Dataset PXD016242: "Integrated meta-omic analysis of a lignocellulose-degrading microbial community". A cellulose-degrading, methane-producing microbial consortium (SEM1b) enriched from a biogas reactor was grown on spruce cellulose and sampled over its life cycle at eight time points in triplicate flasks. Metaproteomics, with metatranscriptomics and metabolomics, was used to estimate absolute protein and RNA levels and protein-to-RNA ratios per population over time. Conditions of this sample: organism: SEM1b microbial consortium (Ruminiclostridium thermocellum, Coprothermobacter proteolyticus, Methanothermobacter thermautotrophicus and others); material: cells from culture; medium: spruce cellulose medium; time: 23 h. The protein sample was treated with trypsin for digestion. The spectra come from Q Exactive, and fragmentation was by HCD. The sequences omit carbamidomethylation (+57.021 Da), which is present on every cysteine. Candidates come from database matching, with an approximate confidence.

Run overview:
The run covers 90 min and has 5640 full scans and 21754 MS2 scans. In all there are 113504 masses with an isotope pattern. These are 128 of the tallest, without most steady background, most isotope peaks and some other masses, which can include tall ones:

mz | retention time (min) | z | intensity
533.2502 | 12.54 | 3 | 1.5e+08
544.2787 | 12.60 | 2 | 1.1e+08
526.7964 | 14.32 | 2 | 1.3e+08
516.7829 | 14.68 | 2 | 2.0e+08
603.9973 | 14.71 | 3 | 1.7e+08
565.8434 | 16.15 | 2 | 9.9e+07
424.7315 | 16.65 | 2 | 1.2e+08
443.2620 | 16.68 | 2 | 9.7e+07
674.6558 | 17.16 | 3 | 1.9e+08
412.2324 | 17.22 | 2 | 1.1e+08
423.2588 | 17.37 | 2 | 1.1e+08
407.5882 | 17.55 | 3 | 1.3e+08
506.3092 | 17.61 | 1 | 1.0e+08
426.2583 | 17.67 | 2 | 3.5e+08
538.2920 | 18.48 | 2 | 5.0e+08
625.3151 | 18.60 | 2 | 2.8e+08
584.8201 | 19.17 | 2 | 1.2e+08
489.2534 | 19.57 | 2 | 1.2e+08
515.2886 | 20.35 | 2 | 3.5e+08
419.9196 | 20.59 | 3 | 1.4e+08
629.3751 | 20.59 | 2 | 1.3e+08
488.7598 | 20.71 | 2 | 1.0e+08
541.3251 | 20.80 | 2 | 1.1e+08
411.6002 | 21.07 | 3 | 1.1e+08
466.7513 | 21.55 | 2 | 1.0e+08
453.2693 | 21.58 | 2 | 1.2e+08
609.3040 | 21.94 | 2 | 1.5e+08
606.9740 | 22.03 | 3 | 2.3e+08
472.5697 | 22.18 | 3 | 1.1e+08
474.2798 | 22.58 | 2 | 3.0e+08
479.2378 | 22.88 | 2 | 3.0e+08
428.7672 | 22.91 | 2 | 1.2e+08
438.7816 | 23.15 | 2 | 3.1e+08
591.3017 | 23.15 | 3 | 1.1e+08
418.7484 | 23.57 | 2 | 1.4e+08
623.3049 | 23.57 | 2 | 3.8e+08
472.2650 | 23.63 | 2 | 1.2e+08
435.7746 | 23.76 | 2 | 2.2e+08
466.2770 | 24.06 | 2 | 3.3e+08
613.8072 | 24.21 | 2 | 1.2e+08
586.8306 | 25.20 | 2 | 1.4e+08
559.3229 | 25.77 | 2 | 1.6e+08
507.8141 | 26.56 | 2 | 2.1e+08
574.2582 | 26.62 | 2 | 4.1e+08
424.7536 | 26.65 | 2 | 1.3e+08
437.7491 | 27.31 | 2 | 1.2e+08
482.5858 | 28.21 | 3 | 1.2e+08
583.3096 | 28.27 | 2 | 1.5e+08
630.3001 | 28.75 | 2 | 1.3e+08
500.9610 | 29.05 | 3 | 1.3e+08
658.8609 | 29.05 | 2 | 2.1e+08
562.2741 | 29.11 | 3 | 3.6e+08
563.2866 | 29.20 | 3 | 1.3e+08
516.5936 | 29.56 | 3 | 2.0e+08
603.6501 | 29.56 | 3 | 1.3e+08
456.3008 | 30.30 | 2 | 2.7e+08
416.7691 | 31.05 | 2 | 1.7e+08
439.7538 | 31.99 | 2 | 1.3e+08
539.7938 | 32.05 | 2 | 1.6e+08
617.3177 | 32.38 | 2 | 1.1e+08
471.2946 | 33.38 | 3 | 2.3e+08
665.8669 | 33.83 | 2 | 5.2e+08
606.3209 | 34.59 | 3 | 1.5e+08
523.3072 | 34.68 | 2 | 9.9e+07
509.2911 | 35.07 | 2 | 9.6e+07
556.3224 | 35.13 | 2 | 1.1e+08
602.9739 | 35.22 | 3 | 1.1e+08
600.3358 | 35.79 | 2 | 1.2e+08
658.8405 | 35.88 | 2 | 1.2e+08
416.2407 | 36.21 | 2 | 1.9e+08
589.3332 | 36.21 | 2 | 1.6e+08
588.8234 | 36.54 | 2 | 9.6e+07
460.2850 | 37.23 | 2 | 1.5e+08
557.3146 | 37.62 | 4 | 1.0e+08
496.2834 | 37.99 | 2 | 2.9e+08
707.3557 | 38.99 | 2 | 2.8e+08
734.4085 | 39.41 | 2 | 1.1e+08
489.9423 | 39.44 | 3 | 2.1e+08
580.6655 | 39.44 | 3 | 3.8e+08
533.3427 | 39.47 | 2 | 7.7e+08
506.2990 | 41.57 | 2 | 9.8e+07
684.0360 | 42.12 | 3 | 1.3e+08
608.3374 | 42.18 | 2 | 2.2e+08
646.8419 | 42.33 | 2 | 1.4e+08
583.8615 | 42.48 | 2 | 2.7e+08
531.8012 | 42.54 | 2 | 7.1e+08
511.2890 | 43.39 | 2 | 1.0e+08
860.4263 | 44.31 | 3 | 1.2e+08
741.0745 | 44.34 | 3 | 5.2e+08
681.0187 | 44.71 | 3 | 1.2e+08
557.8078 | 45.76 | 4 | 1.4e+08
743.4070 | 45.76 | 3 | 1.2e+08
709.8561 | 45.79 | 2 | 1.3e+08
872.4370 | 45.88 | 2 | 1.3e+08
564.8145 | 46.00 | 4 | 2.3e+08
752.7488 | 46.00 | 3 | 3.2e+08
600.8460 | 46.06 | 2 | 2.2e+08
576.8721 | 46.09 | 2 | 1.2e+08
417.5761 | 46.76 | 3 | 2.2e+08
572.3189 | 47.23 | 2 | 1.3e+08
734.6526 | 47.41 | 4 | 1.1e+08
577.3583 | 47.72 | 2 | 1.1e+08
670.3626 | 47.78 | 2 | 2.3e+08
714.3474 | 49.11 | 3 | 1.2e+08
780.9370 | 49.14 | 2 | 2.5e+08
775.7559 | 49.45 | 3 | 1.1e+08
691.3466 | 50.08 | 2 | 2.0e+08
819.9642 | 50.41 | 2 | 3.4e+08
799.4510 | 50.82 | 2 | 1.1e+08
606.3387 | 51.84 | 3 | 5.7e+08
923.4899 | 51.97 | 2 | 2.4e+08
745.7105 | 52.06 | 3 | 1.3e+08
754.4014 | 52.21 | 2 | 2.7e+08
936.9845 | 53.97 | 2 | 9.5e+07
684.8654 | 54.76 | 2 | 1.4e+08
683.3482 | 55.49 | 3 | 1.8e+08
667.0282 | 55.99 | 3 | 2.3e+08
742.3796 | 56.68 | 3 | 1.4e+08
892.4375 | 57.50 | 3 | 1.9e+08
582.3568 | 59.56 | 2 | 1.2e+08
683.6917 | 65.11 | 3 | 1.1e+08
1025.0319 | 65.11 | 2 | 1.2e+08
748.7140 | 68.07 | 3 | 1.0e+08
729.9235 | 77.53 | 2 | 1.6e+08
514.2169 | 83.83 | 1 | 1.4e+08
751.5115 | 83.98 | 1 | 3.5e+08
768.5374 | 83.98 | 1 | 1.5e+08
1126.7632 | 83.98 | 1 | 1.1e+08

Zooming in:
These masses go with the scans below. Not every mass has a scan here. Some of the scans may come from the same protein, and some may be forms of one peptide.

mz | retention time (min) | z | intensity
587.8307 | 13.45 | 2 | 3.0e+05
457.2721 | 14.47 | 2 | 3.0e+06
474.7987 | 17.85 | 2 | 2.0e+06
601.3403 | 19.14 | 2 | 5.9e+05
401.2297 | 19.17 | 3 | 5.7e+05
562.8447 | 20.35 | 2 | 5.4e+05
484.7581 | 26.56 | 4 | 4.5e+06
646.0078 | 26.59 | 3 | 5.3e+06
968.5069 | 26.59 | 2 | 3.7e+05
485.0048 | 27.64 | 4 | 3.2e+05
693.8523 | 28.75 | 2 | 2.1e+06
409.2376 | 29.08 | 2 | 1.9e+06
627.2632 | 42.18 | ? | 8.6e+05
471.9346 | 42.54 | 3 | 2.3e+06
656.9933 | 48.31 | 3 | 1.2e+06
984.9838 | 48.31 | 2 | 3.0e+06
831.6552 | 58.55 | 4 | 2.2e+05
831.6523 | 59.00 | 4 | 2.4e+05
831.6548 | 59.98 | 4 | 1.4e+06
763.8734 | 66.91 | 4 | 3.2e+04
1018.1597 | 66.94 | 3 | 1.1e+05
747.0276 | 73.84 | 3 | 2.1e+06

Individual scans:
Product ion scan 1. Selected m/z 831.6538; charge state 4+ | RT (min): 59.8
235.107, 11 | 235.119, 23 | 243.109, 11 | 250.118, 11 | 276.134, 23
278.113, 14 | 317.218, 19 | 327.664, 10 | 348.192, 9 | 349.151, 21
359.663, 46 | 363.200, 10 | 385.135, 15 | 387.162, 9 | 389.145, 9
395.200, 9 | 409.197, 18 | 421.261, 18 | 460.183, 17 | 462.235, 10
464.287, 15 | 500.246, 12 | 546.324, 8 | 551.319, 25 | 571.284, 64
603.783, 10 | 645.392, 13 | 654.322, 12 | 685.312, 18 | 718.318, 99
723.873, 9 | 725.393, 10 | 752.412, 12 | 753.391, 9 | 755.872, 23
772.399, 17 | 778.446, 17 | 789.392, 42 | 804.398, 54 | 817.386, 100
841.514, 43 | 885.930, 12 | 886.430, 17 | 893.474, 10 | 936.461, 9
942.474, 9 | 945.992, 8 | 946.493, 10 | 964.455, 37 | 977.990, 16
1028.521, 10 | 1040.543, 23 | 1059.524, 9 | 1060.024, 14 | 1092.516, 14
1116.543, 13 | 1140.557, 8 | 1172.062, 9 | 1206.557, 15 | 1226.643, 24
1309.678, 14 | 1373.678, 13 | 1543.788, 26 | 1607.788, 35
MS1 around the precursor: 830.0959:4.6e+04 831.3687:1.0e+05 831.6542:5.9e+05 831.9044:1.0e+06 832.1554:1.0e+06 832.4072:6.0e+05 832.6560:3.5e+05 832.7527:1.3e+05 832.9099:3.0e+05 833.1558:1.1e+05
Assignment: DRDIAM(+15.99)VFQNYALYPHM(+15.99)SVFDNISFGLK
Match confidence: 0.99
Source protein: Sugar-binding transport ATP-binding protein (COPRO5265_0369, B5Y7I8, Coprothermobacter proteolyticus)
Peak assignments: 235.107: internal YA, 235.119: internal PH, 243.109: internal QN, 250.118: internal NY-28, 276.134: internal FQ, 278.113: internal NY, 317.218: y3, 348.192: internal YAL, 349.151: internal NYA, 359.663: b6(2+), 387.162: b3, 409.197: b7(2+), 462.235: internal NYAL, 464.287: y4, 500.246: b4, 551.319: y5, 571.284: b5, 603.783: b10(2+), 654.322: b6-64, 685.312: b11(2+), 718.318: b6, 723.873: y13-64(2+), 753.391: b7-64, 755.872: y13(2+), 772.399: y14-64(2+), 778.446: y7, 789.392: a7, 804.398: y14(2+), 817.386: b7, 885.930: y15(2+), 886.430: y15(2+)+i, 893.474: y8, 936.461: a8, 942.474: y16(2+), 945.992: y17-64(2+), 946.493: y17-64(2+)+i, 964.455: b8, 977.990: y17(2+), 1028.521: b9-64, 1040.543: y9, 1059.524: y18(2+), 1060.024: y18(2+)+i, 1092.516: b9, 1116.543: y19(2+), 1172.062: y20-17(2+), 1206.557: b10, 1226.643: y11, 1309.678: y12-64, 1373.678: y12, 1543.788: y14-64, 1607.788: y14

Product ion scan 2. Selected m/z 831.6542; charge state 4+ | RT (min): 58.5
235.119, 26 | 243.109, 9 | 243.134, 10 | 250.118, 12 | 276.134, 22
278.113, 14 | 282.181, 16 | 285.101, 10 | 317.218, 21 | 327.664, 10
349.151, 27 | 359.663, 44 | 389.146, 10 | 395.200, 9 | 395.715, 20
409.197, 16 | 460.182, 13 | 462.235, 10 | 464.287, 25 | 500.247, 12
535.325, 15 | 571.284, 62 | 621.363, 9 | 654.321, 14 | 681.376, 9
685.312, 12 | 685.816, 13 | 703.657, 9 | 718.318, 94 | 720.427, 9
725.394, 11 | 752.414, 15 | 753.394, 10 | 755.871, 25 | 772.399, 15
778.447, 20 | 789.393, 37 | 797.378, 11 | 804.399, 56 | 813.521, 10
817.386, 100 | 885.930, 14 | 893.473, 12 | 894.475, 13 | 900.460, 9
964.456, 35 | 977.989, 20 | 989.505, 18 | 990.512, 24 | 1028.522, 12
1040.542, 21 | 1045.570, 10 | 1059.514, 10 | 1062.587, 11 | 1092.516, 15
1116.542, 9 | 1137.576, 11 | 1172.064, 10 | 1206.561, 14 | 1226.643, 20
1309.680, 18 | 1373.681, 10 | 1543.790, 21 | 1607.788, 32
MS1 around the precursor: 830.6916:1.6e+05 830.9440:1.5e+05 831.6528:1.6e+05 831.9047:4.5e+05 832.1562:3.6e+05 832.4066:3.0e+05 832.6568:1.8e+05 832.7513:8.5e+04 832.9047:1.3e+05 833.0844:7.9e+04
Same precursor as scan 1. Shared peaks include that scan's y12, y13(2+), y14, y14(2+), y15(2+), y17(2+), y18(2+) and y19(2+).
Assignment: DRDIAM(+15.99)VFQNYALYPHM(+15.99)SVFDNISFGLK
Match confidence: 0.99
Source protein: Sugar-binding transport ATP-binding protein (COPRO5265_0369, B5Y7I8, Coprothermobacter proteolyticus)
Peak assignments: 235.119: internal PH, 243.109: internal QN, 250.118: internal NY-28, 276.134: internal FQ, 278.113: internal NY, 285.101: internal HM(+15.99), 317.218: y3, 349.151: internal NYA, 359.663: b6(2+), 409.197: b7(2+), 462.235: internal NYAL, 464.287: y4, 500.247: b4, 571.284: b5, 654.321: b6-64, 685.312: b11(2+), 685.816: b11(2+)+i, 718.318: b6, 753.394: b7-64, 755.871: y13(2+), 772.399: y14-64(2+), 778.447: y7, 789.393: a7, 804.399: y14(2+), 817.386: b7, 885.930: y15(2+), 893.473: y8, 894.475: y8+i, 900.460: b8-64, 964.456: b8, 977.989: y17(2+), 1028.522: b9-64, 1040.542: y9, 1059.514: y18(2+), 1092.516: b9, 1116.542: y19(2+), 1172.064: y20-17(2+), 1206.561: b10, 1226.643: y11, 1309.680: y12-64, 1373.681: y12, 1543.790: y14-64, 1607.788: y14

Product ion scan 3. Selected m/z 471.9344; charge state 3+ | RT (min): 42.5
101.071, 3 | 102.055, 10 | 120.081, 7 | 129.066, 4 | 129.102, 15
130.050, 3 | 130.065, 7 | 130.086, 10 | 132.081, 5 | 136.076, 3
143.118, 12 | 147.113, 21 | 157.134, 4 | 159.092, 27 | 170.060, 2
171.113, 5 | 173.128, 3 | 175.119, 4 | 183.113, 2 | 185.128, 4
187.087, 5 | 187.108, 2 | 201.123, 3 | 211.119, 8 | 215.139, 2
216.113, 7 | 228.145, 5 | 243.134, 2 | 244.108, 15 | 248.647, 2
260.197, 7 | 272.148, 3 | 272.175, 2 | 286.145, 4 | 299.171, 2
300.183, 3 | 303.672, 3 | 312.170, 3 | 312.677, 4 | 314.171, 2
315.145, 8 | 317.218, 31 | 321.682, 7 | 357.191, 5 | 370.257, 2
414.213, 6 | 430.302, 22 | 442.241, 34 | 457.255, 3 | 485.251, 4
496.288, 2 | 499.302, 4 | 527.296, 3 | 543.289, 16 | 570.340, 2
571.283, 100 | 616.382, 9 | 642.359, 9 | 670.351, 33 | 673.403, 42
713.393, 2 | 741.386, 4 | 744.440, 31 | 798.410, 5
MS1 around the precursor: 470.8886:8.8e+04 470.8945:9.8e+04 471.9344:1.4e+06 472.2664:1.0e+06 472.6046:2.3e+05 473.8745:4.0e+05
Assignment: ARVDEVAGWLGLK
Match confidence: 0.99
Source protein: Sugar-binding transport ATP-binding protein (COPRO5265_0369, B5Y7I8, Coprothermobacter proteolyticus)
Peak assignments: 101.071: internal AG-28, 102.055: imm E, 129.066: internal AG, 129.102: y1-18, 130.086: y1-17, 143.118: internal VA-28, 147.113: y1, 159.092: imm W, 171.113: internal VA, 211.119: b2-17, 216.113: internal GW-28, 228.145: b2, 244.108: internal GW, 260.197: y2, 286.145: b5(2+), 300.183: y5-17(2+), 315.145: internal AGW, 317.218: y3, 357.191: internal GWL, 414.213: internal VAGW, 430.302: y4, 442.241: b4, 543.289: a5, 571.283: b5, 616.382: y5, 642.359: a6, 670.351: b6, 673.403: y6, 713.393: a7, 741.386: b7, 744.440: y7, 798.410: b8

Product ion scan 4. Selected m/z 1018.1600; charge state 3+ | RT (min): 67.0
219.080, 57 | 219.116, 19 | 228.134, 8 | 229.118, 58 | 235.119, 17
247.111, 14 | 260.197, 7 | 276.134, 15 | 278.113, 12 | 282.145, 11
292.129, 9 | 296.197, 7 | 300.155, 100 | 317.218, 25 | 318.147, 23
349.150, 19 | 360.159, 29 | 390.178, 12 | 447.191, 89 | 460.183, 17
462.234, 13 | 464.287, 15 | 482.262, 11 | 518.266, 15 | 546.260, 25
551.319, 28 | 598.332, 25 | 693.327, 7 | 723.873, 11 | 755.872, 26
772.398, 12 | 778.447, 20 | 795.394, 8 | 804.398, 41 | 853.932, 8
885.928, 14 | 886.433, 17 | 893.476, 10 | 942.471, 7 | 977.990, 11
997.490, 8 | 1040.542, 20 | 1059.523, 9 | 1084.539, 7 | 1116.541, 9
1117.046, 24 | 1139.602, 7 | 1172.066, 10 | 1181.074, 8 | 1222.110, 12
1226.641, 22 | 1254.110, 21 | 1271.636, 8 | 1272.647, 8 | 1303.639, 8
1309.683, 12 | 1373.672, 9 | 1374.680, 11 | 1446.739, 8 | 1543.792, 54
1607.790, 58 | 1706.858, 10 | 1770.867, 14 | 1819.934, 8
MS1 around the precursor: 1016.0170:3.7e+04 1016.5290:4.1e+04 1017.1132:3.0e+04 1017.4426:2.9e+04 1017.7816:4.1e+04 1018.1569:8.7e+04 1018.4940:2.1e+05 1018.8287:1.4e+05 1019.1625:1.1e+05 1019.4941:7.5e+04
Against scan 1, this peptide measures about 271.13 Da lighter. Recurring here: that scan's y13(2+), y14, y14(2+), y15(2+), y16(2+), y17(2+), y18(2+) and y19(2+). Moved by the same mass: scan 1's b4 to 229.118 (b2 here), b5 to 300.155 (b3 here), b6 to 447.191 (b4 here), b7 to 546.260 (b5 here), b8 to 693.327 (b6 here).
Assignment: DIAM(+15.99)VFQNYALYPHM(+15.99)SVFDNISFGLK
Match confidence: 0.99
Source protein: Sugar-binding transport ATP-binding protein (COPRO5265_0369, B5Y7I8, Coprothermobacter proteolyticus)
Peak assignments: 219.080: internal AM(+15.99), 219.116: internal M(+15.99)V-28, 228.134: internal NI, 229.118: b2, 235.119: internal PH, 247.111: internal M(+15.99)V, 260.197: y2, 276.134: internal FQ, 278.113: internal NY, 282.145: b3-18, 292.129: internal SFG, 300.155: b3, 317.218: y3, 318.147: internal AM(+15.99)V, 349.150: internal NYA, 390.178: internal FQN, 447.191: b4, 462.234: internal NYAL, 464.287: y4, 482.262: b5-64, 518.266: a5, 546.260: b5, 551.319: y5, 693.327: b6, 723.873: y13-64(2+), 755.872: y13(2+), 772.398: y14-64(2+), 778.447: y7, 795.394: y14-18(2+), 804.398: y14(2+), 853.932: y15-64(2+), 885.928: y15(2+), 886.433: y15(2+)+i, 893.476: y8, 942.471: y16(2+), 977.990: y17(2+), 1040.542: y9, 1059.523: y18(2+), 1084.539: y19-64(2+), 1116.541: y19(2+), 1139.602: y10, 1172.066: y20-17(2+), 1222.110: y21-64(2+), 1226.641: y11, 1254.110: y21(2+), 1271.636: y22-64(2+), 1303.639: y22(2+), 1309.683: y12-64, 1373.672: y12, 1374.680: y12+i, 1446.739: y13-64, 1543.792: y14-64, 1607.790: y14, 1706.858: y15-64, 1770.867: y15, 1819.934: y16-64

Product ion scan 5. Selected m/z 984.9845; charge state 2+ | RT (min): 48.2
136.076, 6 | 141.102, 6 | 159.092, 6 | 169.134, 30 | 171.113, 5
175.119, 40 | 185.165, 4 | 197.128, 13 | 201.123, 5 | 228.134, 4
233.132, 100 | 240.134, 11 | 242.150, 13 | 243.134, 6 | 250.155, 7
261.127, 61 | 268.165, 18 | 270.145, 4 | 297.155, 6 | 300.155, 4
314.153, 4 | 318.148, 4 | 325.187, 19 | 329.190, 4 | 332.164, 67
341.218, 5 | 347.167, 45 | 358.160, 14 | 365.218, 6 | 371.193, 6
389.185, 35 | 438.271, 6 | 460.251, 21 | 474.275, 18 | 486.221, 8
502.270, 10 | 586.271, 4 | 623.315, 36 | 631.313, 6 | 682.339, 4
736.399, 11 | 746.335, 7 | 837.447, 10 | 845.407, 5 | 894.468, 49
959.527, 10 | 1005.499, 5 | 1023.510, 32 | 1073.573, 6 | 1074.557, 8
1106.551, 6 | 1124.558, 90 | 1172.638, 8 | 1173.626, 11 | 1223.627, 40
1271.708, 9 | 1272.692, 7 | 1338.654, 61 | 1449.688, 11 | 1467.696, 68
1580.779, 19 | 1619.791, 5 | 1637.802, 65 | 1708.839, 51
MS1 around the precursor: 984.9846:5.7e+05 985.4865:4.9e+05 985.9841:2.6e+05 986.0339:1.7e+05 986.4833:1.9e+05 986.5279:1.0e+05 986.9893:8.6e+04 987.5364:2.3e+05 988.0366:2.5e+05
Assignment: M(+15.99)IAGLEDVTEGTIYIGDR
Match confidence: 0.99
Source protein: Sugar-binding transport ATP-binding protein (COPRO5265_0369, B5Y7I8, Coprothermobacter proteolyticus)
Peak assignments: 136.076: imm Y, 171.113: internal GL, 175.119: y1, 197.128: b2-64, 201.123: internal VT, 233.132: a2, 242.150: internal IAG, 243.134: internal LE, 261.127: b2, 268.165: b3-64, 300.155: internal GLE, 314.153: b3-18, 325.187: b4-64, 332.164: b3, 347.167: y3, 358.160: internal LED, 371.193: internal AGLE, 389.185: b4, 438.271: b5-64, 460.251: y4, 474.275: a5, 502.270: b5, 623.315: y5, 631.313: b6, 682.339: b7-64, 736.399: y6, 746.335: b7, 837.447: y7, 845.407: b8, 894.468: y8, 1005.499: y9-18, 1023.510: y9, 1106.551: y10-18, 1124.558: y10, 1223.627: y11, 1338.654: y12, 1449.688: y13-18, 1467.696: y13, 1580.779: y14, 1619.791: y15-18, 1637.802: y15, 1708.839: y16

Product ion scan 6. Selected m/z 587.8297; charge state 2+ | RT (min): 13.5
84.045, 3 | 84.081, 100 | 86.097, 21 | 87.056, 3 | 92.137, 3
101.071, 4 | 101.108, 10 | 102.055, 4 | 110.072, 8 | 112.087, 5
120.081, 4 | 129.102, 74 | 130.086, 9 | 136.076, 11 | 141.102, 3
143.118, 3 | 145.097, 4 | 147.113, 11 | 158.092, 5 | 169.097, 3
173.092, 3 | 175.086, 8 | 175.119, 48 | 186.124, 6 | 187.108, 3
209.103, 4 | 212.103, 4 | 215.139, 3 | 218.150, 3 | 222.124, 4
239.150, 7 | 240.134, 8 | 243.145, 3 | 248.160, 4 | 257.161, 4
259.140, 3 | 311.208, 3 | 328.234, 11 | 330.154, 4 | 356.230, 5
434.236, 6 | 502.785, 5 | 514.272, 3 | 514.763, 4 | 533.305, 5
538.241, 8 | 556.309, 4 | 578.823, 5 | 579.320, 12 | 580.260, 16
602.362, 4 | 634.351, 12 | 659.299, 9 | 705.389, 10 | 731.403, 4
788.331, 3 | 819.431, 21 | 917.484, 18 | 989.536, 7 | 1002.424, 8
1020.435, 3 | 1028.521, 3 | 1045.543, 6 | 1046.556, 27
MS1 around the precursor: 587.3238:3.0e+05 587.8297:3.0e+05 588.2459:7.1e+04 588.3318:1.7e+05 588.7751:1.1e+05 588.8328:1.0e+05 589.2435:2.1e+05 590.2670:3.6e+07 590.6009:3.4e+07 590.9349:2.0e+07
Assignment: KGGINATVSATR
Match confidence: 0.99
Source protein: Imidazolonepropionase (hutI, B5Y9A6, Coprothermobacter proteolyticus)
Peak assignments: 84.081: imm K-17, 86.097: imm L/I, 87.056: imm N, 101.108: a1, 112.087: imm R-17, 158.092: y1-17, 169.097: b2-17, 175.119: y1, 186.124: b2, 243.145: b3, 259.140: y2-17, 328.234: a4, 356.230: b4, 434.236: y4, 533.305: y5, 578.823: prec-18(2+), 579.320: prec-17(2+), 634.351: y6, 705.389: y7, 819.431: y8, 989.536: y10, 1046.556: y11

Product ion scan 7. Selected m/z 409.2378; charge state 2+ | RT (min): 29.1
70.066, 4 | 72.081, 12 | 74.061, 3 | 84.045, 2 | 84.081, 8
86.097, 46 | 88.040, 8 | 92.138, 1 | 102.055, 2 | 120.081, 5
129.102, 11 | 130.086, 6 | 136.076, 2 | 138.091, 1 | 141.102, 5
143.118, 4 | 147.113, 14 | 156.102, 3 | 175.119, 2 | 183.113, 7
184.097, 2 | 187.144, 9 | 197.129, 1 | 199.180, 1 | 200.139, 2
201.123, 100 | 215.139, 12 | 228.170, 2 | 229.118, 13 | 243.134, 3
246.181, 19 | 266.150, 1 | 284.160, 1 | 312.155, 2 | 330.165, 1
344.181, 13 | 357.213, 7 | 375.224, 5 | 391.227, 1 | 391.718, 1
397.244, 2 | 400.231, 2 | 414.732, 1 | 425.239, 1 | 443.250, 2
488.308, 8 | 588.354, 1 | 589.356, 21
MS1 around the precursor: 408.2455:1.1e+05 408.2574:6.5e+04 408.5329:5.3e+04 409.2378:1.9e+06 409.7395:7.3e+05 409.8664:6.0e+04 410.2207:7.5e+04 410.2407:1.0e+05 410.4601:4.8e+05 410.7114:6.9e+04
Assignment: DLTLEVK
Match confidence: 0.98
Source protein: Sugar-binding transport ATP-binding protein (COPRO5265_0369, B5Y7I8, Coprothermobacter proteolyticus)
Peak assignments: 72.081: imm V, 74.061: imm T, 84.045: imm E-18, 84.081: imm K-17, 86.097: imm L/I, 88.040: a1, 102.055: imm E, 129.102: y1-18, 130.086: y1-17, 147.113: y1, 187.144: internal LT-28, 197.129: internal LT-18, 201.123: a2, 215.139: internal LT, 228.170: y2-18, 229.118: b2, 243.134: internal LE, 246.181: y2, 312.155: b3-18, 330.165: b3, 344.181: internal TLE, 357.213: y3-18, 375.224: y3, 400.231: prec-18(2+), 425.239: b4-18, 443.250: b4, 488.308: y4, 589.356: y5

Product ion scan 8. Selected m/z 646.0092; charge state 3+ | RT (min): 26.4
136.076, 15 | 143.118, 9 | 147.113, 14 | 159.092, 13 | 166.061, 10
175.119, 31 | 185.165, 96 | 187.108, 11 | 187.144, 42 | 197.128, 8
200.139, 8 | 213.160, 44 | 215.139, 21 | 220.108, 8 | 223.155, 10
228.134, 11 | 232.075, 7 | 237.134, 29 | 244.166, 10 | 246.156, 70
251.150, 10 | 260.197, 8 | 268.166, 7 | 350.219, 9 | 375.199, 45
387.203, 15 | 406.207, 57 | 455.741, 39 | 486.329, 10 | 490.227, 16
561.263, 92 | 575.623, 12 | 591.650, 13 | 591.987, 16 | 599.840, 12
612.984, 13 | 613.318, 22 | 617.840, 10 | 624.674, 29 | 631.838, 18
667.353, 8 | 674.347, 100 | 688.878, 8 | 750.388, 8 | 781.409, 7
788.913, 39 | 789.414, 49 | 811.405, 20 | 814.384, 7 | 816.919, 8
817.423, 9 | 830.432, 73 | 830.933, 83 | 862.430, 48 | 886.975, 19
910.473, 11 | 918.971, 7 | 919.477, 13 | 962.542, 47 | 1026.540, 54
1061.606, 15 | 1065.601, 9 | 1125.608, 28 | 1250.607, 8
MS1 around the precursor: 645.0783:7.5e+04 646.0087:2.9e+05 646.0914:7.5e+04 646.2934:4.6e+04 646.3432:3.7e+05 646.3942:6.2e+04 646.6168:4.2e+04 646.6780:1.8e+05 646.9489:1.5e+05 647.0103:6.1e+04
Assignment: VLM(+15.99)GIRPQDVHLADEAR
Match confidence: 0.99
Source protein: Sugar-binding transport ATP-binding protein (COPRO5265_0369, B5Y7I8, Coprothermobacter proteolyticus)
Peak assignments: 175.119: y1, 185.165: a2, 213.160: b2, 223.155: internal HL-28, 237.134: internal VH, 246.156: y2, 251.150: internal HL, 350.219: internal VHL, 375.199: y3, 406.207: y7(2+), 455.741: y8(2+), 490.227: y4, 561.263: y5, 612.984: y16(3+), 613.318: y16(3+)+i, 624.674: prec-64(3+), 631.838: b11(2+), 674.347: y6, 781.409: b14(2+), 788.913: y14(2+), 789.414: y14(2+)+i, 811.405: y7, 830.432: y15-64(2+), 830.933: y15-64(2+)+i, 862.430: y15(2+), 886.975: y16-64(2+), 910.473: y8, 918.971: y16(2+), 919.477: y16(2+)+i, 962.542: b9-64, 1026.540: b9, 1061.606: b10-64, 1125.608: b10, 1250.607: y11

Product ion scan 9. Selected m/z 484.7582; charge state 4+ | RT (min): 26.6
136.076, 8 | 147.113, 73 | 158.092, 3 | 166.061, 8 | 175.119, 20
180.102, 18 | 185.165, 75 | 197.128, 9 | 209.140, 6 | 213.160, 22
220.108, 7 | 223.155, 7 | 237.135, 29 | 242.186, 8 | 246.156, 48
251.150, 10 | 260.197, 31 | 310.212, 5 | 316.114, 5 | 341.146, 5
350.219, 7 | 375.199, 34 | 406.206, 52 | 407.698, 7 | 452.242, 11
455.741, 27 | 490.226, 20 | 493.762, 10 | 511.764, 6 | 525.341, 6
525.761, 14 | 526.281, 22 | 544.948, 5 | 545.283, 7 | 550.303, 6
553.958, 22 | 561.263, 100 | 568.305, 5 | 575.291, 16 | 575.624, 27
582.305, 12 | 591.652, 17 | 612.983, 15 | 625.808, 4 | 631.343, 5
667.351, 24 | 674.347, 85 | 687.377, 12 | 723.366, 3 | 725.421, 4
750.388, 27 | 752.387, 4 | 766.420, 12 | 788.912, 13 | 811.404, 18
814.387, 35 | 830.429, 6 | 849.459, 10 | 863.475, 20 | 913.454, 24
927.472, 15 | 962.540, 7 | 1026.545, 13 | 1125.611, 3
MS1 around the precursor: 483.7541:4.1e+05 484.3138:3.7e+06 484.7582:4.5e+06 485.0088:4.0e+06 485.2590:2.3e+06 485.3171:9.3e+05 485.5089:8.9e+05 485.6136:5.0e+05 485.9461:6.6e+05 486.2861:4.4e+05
Same neutral mass as scan 8, in a different charge state and at about the same time. Shared peaks include that scan's y4, y5, y6, y7, y7(2+), y8(2+), y14(2+) and y16(3+).
Assignment: VLM(+15.99)GIRPQDVHLADEAR
Match confidence: 0.99
Source protein: Sugar-binding transport ATP-binding protein (COPRO5265_0369, B5Y7I8, Coprothermobacter proteolyticus)
Peak assignments: 158.092: y1-17, 175.119: y1, 185.165: a2, 209.140: internal VH-28, 213.160: b2, 223.155: internal HL-28, 237.135: internal VH, 246.156: y2, 251.150: internal HL, 316.114: internal ADE, 341.146: internal PQD, 350.219: internal VHL, 375.199: y3, 406.206: y7(2+), 455.741: y8(2+), 490.226: y4, 526.281: y14(3+), 561.263: y5, 575.291: y15(3+), 575.624: y15(3+)+i, 612.983: y16(3+), 625.808: y11(2+), 674.347: y6, 788.912: y14(2+), 811.404: y7, 962.540: b9-64, 1026.545: b9, 1125.611: b10

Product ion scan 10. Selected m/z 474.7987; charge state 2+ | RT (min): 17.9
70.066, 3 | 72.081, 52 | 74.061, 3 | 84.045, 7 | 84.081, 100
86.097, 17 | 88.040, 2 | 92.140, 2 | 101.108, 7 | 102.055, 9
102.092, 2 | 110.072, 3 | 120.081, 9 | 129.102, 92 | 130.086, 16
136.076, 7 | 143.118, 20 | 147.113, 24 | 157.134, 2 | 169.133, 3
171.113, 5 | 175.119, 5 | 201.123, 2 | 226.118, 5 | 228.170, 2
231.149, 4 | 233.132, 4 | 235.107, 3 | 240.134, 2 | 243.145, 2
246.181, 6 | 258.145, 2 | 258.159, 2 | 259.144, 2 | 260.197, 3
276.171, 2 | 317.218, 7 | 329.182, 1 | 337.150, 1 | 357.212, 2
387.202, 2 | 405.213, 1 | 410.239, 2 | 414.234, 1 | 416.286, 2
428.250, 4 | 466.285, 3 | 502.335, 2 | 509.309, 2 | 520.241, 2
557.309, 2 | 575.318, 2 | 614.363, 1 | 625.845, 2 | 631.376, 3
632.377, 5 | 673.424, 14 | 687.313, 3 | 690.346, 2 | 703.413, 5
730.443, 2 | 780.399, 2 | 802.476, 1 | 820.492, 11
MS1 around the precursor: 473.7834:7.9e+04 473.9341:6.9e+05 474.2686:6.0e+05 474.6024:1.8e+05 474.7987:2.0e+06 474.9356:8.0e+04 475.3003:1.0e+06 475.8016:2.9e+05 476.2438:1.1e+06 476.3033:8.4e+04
Assignment: KFGTVVAVK
Match confidence: 0.99
Source protein: Sugar-binding transport ATP-binding protein (COPRO5265_0369, B5Y7I8, Coprothermobacter proteolyticus)
Peak assignments: 72.081: imm V, 74.061: imm T, 84.081: imm K-17, 101.108: a1, 120.081: imm F, 129.102: y1-18, 130.086: y1-17, 147.113: y1, 228.170: y2-18, 240.134: internal GTV-18, 246.181: y2, 258.145: internal GTV, 258.159: b2-18, 259.144: b2-17, 276.171: b2, 317.218: y3, 357.212: internal GTVV, 405.213: internal FGTV, 416.286: y4, 466.285: prec-17(2+), 614.363: b6-18, 632.377: b6, 673.424: y7, 703.413: b7, 802.476: b8, 820.492: y8

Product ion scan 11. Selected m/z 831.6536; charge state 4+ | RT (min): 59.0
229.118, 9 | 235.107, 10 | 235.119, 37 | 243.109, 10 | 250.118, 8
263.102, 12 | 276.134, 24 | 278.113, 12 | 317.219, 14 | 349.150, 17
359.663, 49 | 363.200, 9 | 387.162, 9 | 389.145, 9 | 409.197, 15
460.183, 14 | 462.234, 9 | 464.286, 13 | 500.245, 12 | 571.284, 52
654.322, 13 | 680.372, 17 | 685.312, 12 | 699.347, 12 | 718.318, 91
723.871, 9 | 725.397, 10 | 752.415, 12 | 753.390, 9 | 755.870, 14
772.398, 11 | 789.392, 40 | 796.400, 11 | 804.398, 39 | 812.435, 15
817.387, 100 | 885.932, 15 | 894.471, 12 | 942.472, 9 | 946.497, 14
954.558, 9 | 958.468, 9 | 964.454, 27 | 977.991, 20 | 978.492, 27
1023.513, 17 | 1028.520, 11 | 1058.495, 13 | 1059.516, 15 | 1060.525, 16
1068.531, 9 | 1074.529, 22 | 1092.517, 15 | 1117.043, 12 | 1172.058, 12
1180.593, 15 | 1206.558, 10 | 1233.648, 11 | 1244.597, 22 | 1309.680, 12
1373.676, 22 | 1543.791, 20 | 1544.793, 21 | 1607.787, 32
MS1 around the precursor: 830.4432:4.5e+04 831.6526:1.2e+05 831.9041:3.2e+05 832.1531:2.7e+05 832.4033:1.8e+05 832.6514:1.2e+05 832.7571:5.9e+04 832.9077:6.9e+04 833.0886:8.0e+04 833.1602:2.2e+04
The same precursor as scan 1. Recurring here: scan 1's y12, y13(2+), y14, y14(2+), y15(2+), y16(2+), y17(2+) and y18(2+).
Assignment: DRDIAM(+15.99)VFQNYALYPHM(+15.99)SVFDNISFGLK
Match confidence: 0.75
Competing matches: anything else, probability 0.25
Source protein: Sugar-binding transport ATP-binding protein (COPRO5265_0369, B5Y7I8, Coprothermobacter proteolyticus), if the peptide is right
Peak assignments: 229.118: internal DI, 235.107: internal YA, 235.119: internal PH, 243.109: internal QN, 250.118: internal NY-28, 263.102: internal FD, 276.134: internal FQ, 278.113: internal NY, 317.219: y3, 349.150: internal NYA, 359.663: b6(2+), 387.162: b3, 409.197: b7(2+), 462.234: internal NYAL, 464.286: y4, 500.245: b4, 571.284: b5, 654.322: b6-64, 685.312: b11(2+), 718.318: b6, 723.871: y13-64(2+), 753.390: b7-64, 755.870: y13(2+), 772.398: y14-64(2+), 789.392: a7, 804.398: y14(2+), 817.387: b7, 885.932: y15(2+), 942.472: y16(2+), 964.454: b8, 977.991: y17(2+), 978.492: y17(2+)+i, 1023.513: y9-17, 1028.520: b9-64, 1059.516: y18(2+), 1092.517: b9, 1172.058: y20-17(2+), 1206.558: b10, 1309.680: y12-64, 1373.676: y12, 1543.791: y14-64, 1544.793: y14-64+i, 1607.787: y14

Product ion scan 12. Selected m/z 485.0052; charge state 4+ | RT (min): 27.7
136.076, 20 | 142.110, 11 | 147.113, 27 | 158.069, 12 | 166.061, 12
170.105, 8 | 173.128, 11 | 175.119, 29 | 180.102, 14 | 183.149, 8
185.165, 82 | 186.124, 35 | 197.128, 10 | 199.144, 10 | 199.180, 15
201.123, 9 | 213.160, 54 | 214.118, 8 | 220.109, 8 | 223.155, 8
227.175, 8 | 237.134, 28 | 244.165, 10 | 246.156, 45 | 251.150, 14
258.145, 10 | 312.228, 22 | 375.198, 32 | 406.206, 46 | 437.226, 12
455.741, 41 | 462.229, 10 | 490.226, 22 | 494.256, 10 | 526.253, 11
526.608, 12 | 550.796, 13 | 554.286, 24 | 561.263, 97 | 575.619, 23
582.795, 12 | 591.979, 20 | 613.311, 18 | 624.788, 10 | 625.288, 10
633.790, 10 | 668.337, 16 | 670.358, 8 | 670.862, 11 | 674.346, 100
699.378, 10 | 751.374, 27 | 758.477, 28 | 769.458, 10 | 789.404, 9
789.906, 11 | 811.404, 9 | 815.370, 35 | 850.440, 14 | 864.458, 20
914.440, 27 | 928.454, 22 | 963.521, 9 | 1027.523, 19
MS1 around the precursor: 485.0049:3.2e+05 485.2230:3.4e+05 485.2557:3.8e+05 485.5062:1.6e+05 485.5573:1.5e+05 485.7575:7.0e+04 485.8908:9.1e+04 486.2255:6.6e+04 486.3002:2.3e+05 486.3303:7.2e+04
Relative to scan 8, the neutral mass is about 0.99 Da heavier. Recurring here: scan 8's y2, y3, y4, y5, y6, y7, y7(2+) and y8(2+). Shifted by that mass, divided by the ion's charge: that scan's b9 to 1027.523, y14(2+) to 789.404, y16(3+) to 613.311.
Assignment: VLM(+15.99)GIRPQ(+0.98)DVHLADEAR
Match confidence: 0.85
Competing matches: anything else, probability 0.15
Source protein: Sugar-binding transport ATP-binding protein (COPRO5265_0369, B5Y7I8, Coprothermobacter proteolyticus)
Peak assignments: 175.119: y1, 185.165: a2, 213.160: b2, 223.155: internal HL-28, 237.134: internal VH, 246.156: y2, 251.150: internal HL, 375.198: y3, 406.206: y7(2+), 455.741: y8(2+), 490.226: y4, 526.608: y14(3+), 561.263: y5, 575.619: y15(3+), 613.311: y16(3+), 674.346: y6, 789.404: y14(2+), 789.906: y14(2+)+i, 811.404: y7, 963.521: b9-64, 1027.523: b9

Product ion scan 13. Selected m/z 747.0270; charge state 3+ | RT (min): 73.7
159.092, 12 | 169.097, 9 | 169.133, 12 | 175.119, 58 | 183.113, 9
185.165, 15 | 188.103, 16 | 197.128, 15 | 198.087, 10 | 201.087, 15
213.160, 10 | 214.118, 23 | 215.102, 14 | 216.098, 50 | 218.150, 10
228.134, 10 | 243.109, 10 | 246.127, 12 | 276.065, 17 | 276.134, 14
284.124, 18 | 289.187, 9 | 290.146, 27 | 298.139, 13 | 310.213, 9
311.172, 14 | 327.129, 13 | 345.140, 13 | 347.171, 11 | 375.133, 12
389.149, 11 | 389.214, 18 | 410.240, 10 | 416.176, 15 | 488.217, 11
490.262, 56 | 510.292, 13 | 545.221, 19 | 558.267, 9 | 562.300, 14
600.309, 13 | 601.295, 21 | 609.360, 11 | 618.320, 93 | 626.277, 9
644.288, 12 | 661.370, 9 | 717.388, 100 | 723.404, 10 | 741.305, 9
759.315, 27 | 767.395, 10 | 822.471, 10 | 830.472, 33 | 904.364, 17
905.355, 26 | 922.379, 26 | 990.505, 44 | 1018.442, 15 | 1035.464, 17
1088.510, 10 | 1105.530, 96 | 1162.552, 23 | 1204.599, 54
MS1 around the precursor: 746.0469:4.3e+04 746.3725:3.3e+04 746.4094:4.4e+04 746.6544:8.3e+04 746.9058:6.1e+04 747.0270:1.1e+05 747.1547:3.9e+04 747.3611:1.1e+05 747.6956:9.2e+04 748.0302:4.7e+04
Assignment: no reliable match

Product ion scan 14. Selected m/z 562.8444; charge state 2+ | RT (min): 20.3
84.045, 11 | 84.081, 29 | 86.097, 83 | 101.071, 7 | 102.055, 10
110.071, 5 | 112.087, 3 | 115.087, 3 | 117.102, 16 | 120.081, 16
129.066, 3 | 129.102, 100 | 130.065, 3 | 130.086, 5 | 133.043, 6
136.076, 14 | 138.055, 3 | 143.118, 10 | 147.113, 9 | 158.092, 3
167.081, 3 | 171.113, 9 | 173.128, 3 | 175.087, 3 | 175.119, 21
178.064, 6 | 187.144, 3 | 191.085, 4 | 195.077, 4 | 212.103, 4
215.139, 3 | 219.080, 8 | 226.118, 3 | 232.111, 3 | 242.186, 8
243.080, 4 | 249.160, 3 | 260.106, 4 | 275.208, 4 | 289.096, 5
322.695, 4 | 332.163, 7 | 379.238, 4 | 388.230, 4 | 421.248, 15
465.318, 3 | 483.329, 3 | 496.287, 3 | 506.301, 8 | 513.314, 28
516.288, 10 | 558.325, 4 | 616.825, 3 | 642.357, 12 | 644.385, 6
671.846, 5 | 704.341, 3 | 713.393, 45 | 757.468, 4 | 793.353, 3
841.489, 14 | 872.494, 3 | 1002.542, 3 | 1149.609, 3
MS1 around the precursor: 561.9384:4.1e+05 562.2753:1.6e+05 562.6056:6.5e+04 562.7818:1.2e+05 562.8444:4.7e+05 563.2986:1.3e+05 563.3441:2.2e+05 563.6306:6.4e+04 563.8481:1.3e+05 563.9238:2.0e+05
Assignment: LGLKAEPQLR
Match confidence: 0.99
Source protein: Sugar-binding transport ATP-binding protein (COPRO5265_0369, B5Y7I8, Coprothermobacter proteolyticus)
Peak assignments: 84.045: imm E-18, 84.081: imm K-17, 86.097: imm L/I, 101.071: imm Q, 102.055: imm E, 112.087: imm R-17, 143.118: a2, 158.092: y1-17, 171.113: b2, 175.119: y1, 226.118: internal PQ, 242.186: internal LK, 421.248: y7(2+), 465.318: b5-18, 483.329: b5, 496.287: y4-17, 506.301: y9(2+), 513.314: y4, 642.357: y5, 713.393: y6, 841.489: y7
Looks chimeric with: VCQM(+15.99)FEDLKQNVR (3+, m/z 561.61): 260.106: b2, 388.230: y3, 516.288: y4, 644.385: y5, 757.468: y6, 872.494: y7

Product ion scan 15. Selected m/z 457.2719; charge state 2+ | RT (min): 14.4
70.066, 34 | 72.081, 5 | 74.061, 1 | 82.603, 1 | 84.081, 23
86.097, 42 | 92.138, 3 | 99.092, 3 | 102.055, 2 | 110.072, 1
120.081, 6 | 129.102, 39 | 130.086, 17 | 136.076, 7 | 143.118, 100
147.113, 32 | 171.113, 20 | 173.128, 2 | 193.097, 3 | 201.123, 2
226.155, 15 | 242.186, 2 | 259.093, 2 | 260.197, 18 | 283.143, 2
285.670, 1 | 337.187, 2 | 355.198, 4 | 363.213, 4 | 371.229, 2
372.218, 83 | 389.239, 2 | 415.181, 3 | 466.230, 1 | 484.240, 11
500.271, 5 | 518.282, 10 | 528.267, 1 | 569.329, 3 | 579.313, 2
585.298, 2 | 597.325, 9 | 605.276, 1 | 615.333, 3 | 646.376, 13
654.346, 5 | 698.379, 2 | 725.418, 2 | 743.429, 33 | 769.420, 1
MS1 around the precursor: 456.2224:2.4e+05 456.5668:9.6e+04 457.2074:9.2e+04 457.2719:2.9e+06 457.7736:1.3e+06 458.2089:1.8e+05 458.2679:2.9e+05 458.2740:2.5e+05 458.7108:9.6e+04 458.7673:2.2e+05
Assignment: GLPKEEIK
Match confidence: 0.99
Source protein: Sugar-binding transport ATP-binding protein (COPRO5265_0369, B5Y7I8, Coprothermobacter proteolyticus)
Peak assignments: 70.066: imm P, 84.081: imm K-17, 86.097: imm L/I, 102.055: imm E, 129.102: y1-18, 130.086: y1-17, 143.118: a2, 147.113: y1, 171.113: b2, 226.155: internal PK, 242.186: y2-18, 259.093: internal EE, 260.197: y2, 337.187: internal PKE-18, 355.198: internal PKE, 363.213: y6-18(2+), 371.229: y3-18, 372.218: y6(2+), 389.239: y3, 484.240: internal PKEE, 500.271: y4-18, 518.282: y4, 597.325: internal PKEEI, 646.376: y5, 654.346: b6, 725.418: y6-18, 743.429: y6

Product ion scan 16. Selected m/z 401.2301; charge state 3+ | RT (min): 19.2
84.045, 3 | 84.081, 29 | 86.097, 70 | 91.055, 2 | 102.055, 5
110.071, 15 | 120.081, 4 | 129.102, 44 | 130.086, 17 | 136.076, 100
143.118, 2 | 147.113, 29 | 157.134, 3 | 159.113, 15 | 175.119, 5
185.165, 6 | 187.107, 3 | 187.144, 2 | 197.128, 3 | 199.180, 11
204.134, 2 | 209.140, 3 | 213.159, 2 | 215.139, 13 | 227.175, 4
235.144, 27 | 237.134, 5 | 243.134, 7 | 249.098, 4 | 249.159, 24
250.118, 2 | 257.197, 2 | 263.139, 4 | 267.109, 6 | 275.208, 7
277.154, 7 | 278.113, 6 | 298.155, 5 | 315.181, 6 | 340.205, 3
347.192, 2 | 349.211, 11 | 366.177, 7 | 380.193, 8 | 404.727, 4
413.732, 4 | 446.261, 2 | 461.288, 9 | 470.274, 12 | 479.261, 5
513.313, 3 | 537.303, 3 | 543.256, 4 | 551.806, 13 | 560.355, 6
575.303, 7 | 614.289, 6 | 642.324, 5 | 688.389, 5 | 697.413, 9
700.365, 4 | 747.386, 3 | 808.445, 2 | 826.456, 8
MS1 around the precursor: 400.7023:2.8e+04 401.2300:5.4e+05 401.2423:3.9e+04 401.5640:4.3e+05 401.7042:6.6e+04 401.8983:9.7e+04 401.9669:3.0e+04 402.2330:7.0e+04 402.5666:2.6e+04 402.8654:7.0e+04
Assignment: VYLEHVWKK
Match confidence: 0.99
Source protein: Sugar-binding transport ATP-binding protein (COPRO5265_0369, B5Y7I8, Coprothermobacter proteolyticus)
Peak assignments: 84.045: imm E-18, 84.081: imm K-17, 86.097: imm L/I, 102.055: imm E, 110.071: imm H, 129.102: y1-18, 130.086: y1-17, 136.076: imm Y, 147.113: y1, 209.140: internal HV-28, 215.139: internal LE-28, 235.144: a2, 237.134: internal HV, 243.134: internal LE, 249.098: internal EH-18, 249.159: internal YL-28, 257.197: y2-18, 263.139: b2, 267.109: internal EH, 275.208: y2, 277.154: internal YL, 315.181: internal WK, 349.211: y5(2+), 366.177: internal EHV, 380.193: internal LEH, 404.727: y6-18(2+), 413.732: y6(2+), 461.288: y3, 470.274: y7(2+), 479.261: internal LEHV, 543.256: internal YLEH, 551.806: y8(2+), 560.355: y4, 642.324: b5, 697.413: y5, 808.445: y6-18, 826.456: y6

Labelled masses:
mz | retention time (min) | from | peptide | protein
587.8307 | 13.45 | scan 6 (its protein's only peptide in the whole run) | KGGINATVSATR | hutI (rests on one peptide)
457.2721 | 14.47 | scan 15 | GLPKEEIK | Sugar-binding transport ATP-binding protein (B5Y7I8)
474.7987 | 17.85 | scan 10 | KFGTVVAVK | Sugar-binding transport ATP-binding protein (B5Y7I8)
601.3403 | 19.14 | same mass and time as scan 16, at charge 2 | VYLEHVWKK | Sugar-binding transport ATP-binding protein (B5Y7I8)
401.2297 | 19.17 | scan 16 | VYLEHVWKK | Sugar-binding transport ATP-binding protein (B5Y7I8)
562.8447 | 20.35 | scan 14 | LGLKAEPQLR | Sugar-binding transport ATP-binding protein (B5Y7I8)
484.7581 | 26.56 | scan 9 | VLM(+15.99)GIRPQDVHLADEAR | Sugar-binding transport ATP-binding protein (B5Y7I8)
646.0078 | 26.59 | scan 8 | VLM(+15.99)GIRPQDVHLADEAR | Sugar-binding transport ATP-binding protein (B5Y7I8)
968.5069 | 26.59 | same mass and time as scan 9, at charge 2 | VLM(+15.99)GIRPQDVHLADEAR | Sugar-binding transport ATP-binding protein (B5Y7I8)
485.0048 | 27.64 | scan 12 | VLM(+15.99)GIRPQ(+0.98)DVHLADEAR | Sugar-binding transport ATP-binding protein (B5Y7I8)
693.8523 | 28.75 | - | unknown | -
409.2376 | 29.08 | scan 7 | DLTLEVK | Sugar-binding transport ATP-binding protein (B5Y7I8)
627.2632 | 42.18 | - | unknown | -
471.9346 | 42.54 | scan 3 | ARVDEVAGWLGLK | Sugar-binding transport ATP-binding protein (B5Y7I8)
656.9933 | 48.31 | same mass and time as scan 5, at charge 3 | M(+15.99)IAGLEDVTEGTIYIGDR | Sugar-binding transport ATP-binding protein (B5Y7I8)
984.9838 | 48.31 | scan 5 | M(+15.99)IAGLEDVTEGTIYIGDR | Sugar-binding transport ATP-binding protein (B5Y7I8)
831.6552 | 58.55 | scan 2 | DRDIAM(+15.99)VFQNYALYPHM(+15.99)SVFDNISFGLK | Sugar-binding transport ATP-binding protein (B5Y7I8)
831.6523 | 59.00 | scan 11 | DRDIAM(+15.99)VFQNYALYPHM(+15.99)SVFDNISFGLK (uncertain) | Sugar-binding transport ATP-binding protein (B5Y7I8), if the peptide is right
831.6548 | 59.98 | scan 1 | DRDIAM(+15.99)VFQNYALYPHM(+15.99)SVFDNISFGLK | Sugar-binding transport ATP-binding protein (B5Y7I8)
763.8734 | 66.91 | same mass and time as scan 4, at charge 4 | DIAM(+15.99)VFQNYALYPHM(+15.99)SVFDNISFGLK | Sugar-binding transport ATP-binding protein (B5Y7I8)
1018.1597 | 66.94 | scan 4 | DIAM(+15.99)VFQNYALYPHM(+15.99)SVFDNISFGLK | Sugar-binding transport ATP-binding protein (B5Y7I8)
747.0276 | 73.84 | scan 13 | unknown | -

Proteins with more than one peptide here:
- Scans 1, 2, 3, 4, 5, 7, 8, 9, 10, 12, 14, 15 and 16: 10 peptides of Sugar-binding transport ATP-binding protein (COPRO5265_0369, B5Y7I8, Coprothermobacter proteolyticus). These scans cover residues 4-27, 48-65, 74-101, 104-124, 280-296 and 379-388 of its 395 residues. Scan 11 may belong here too.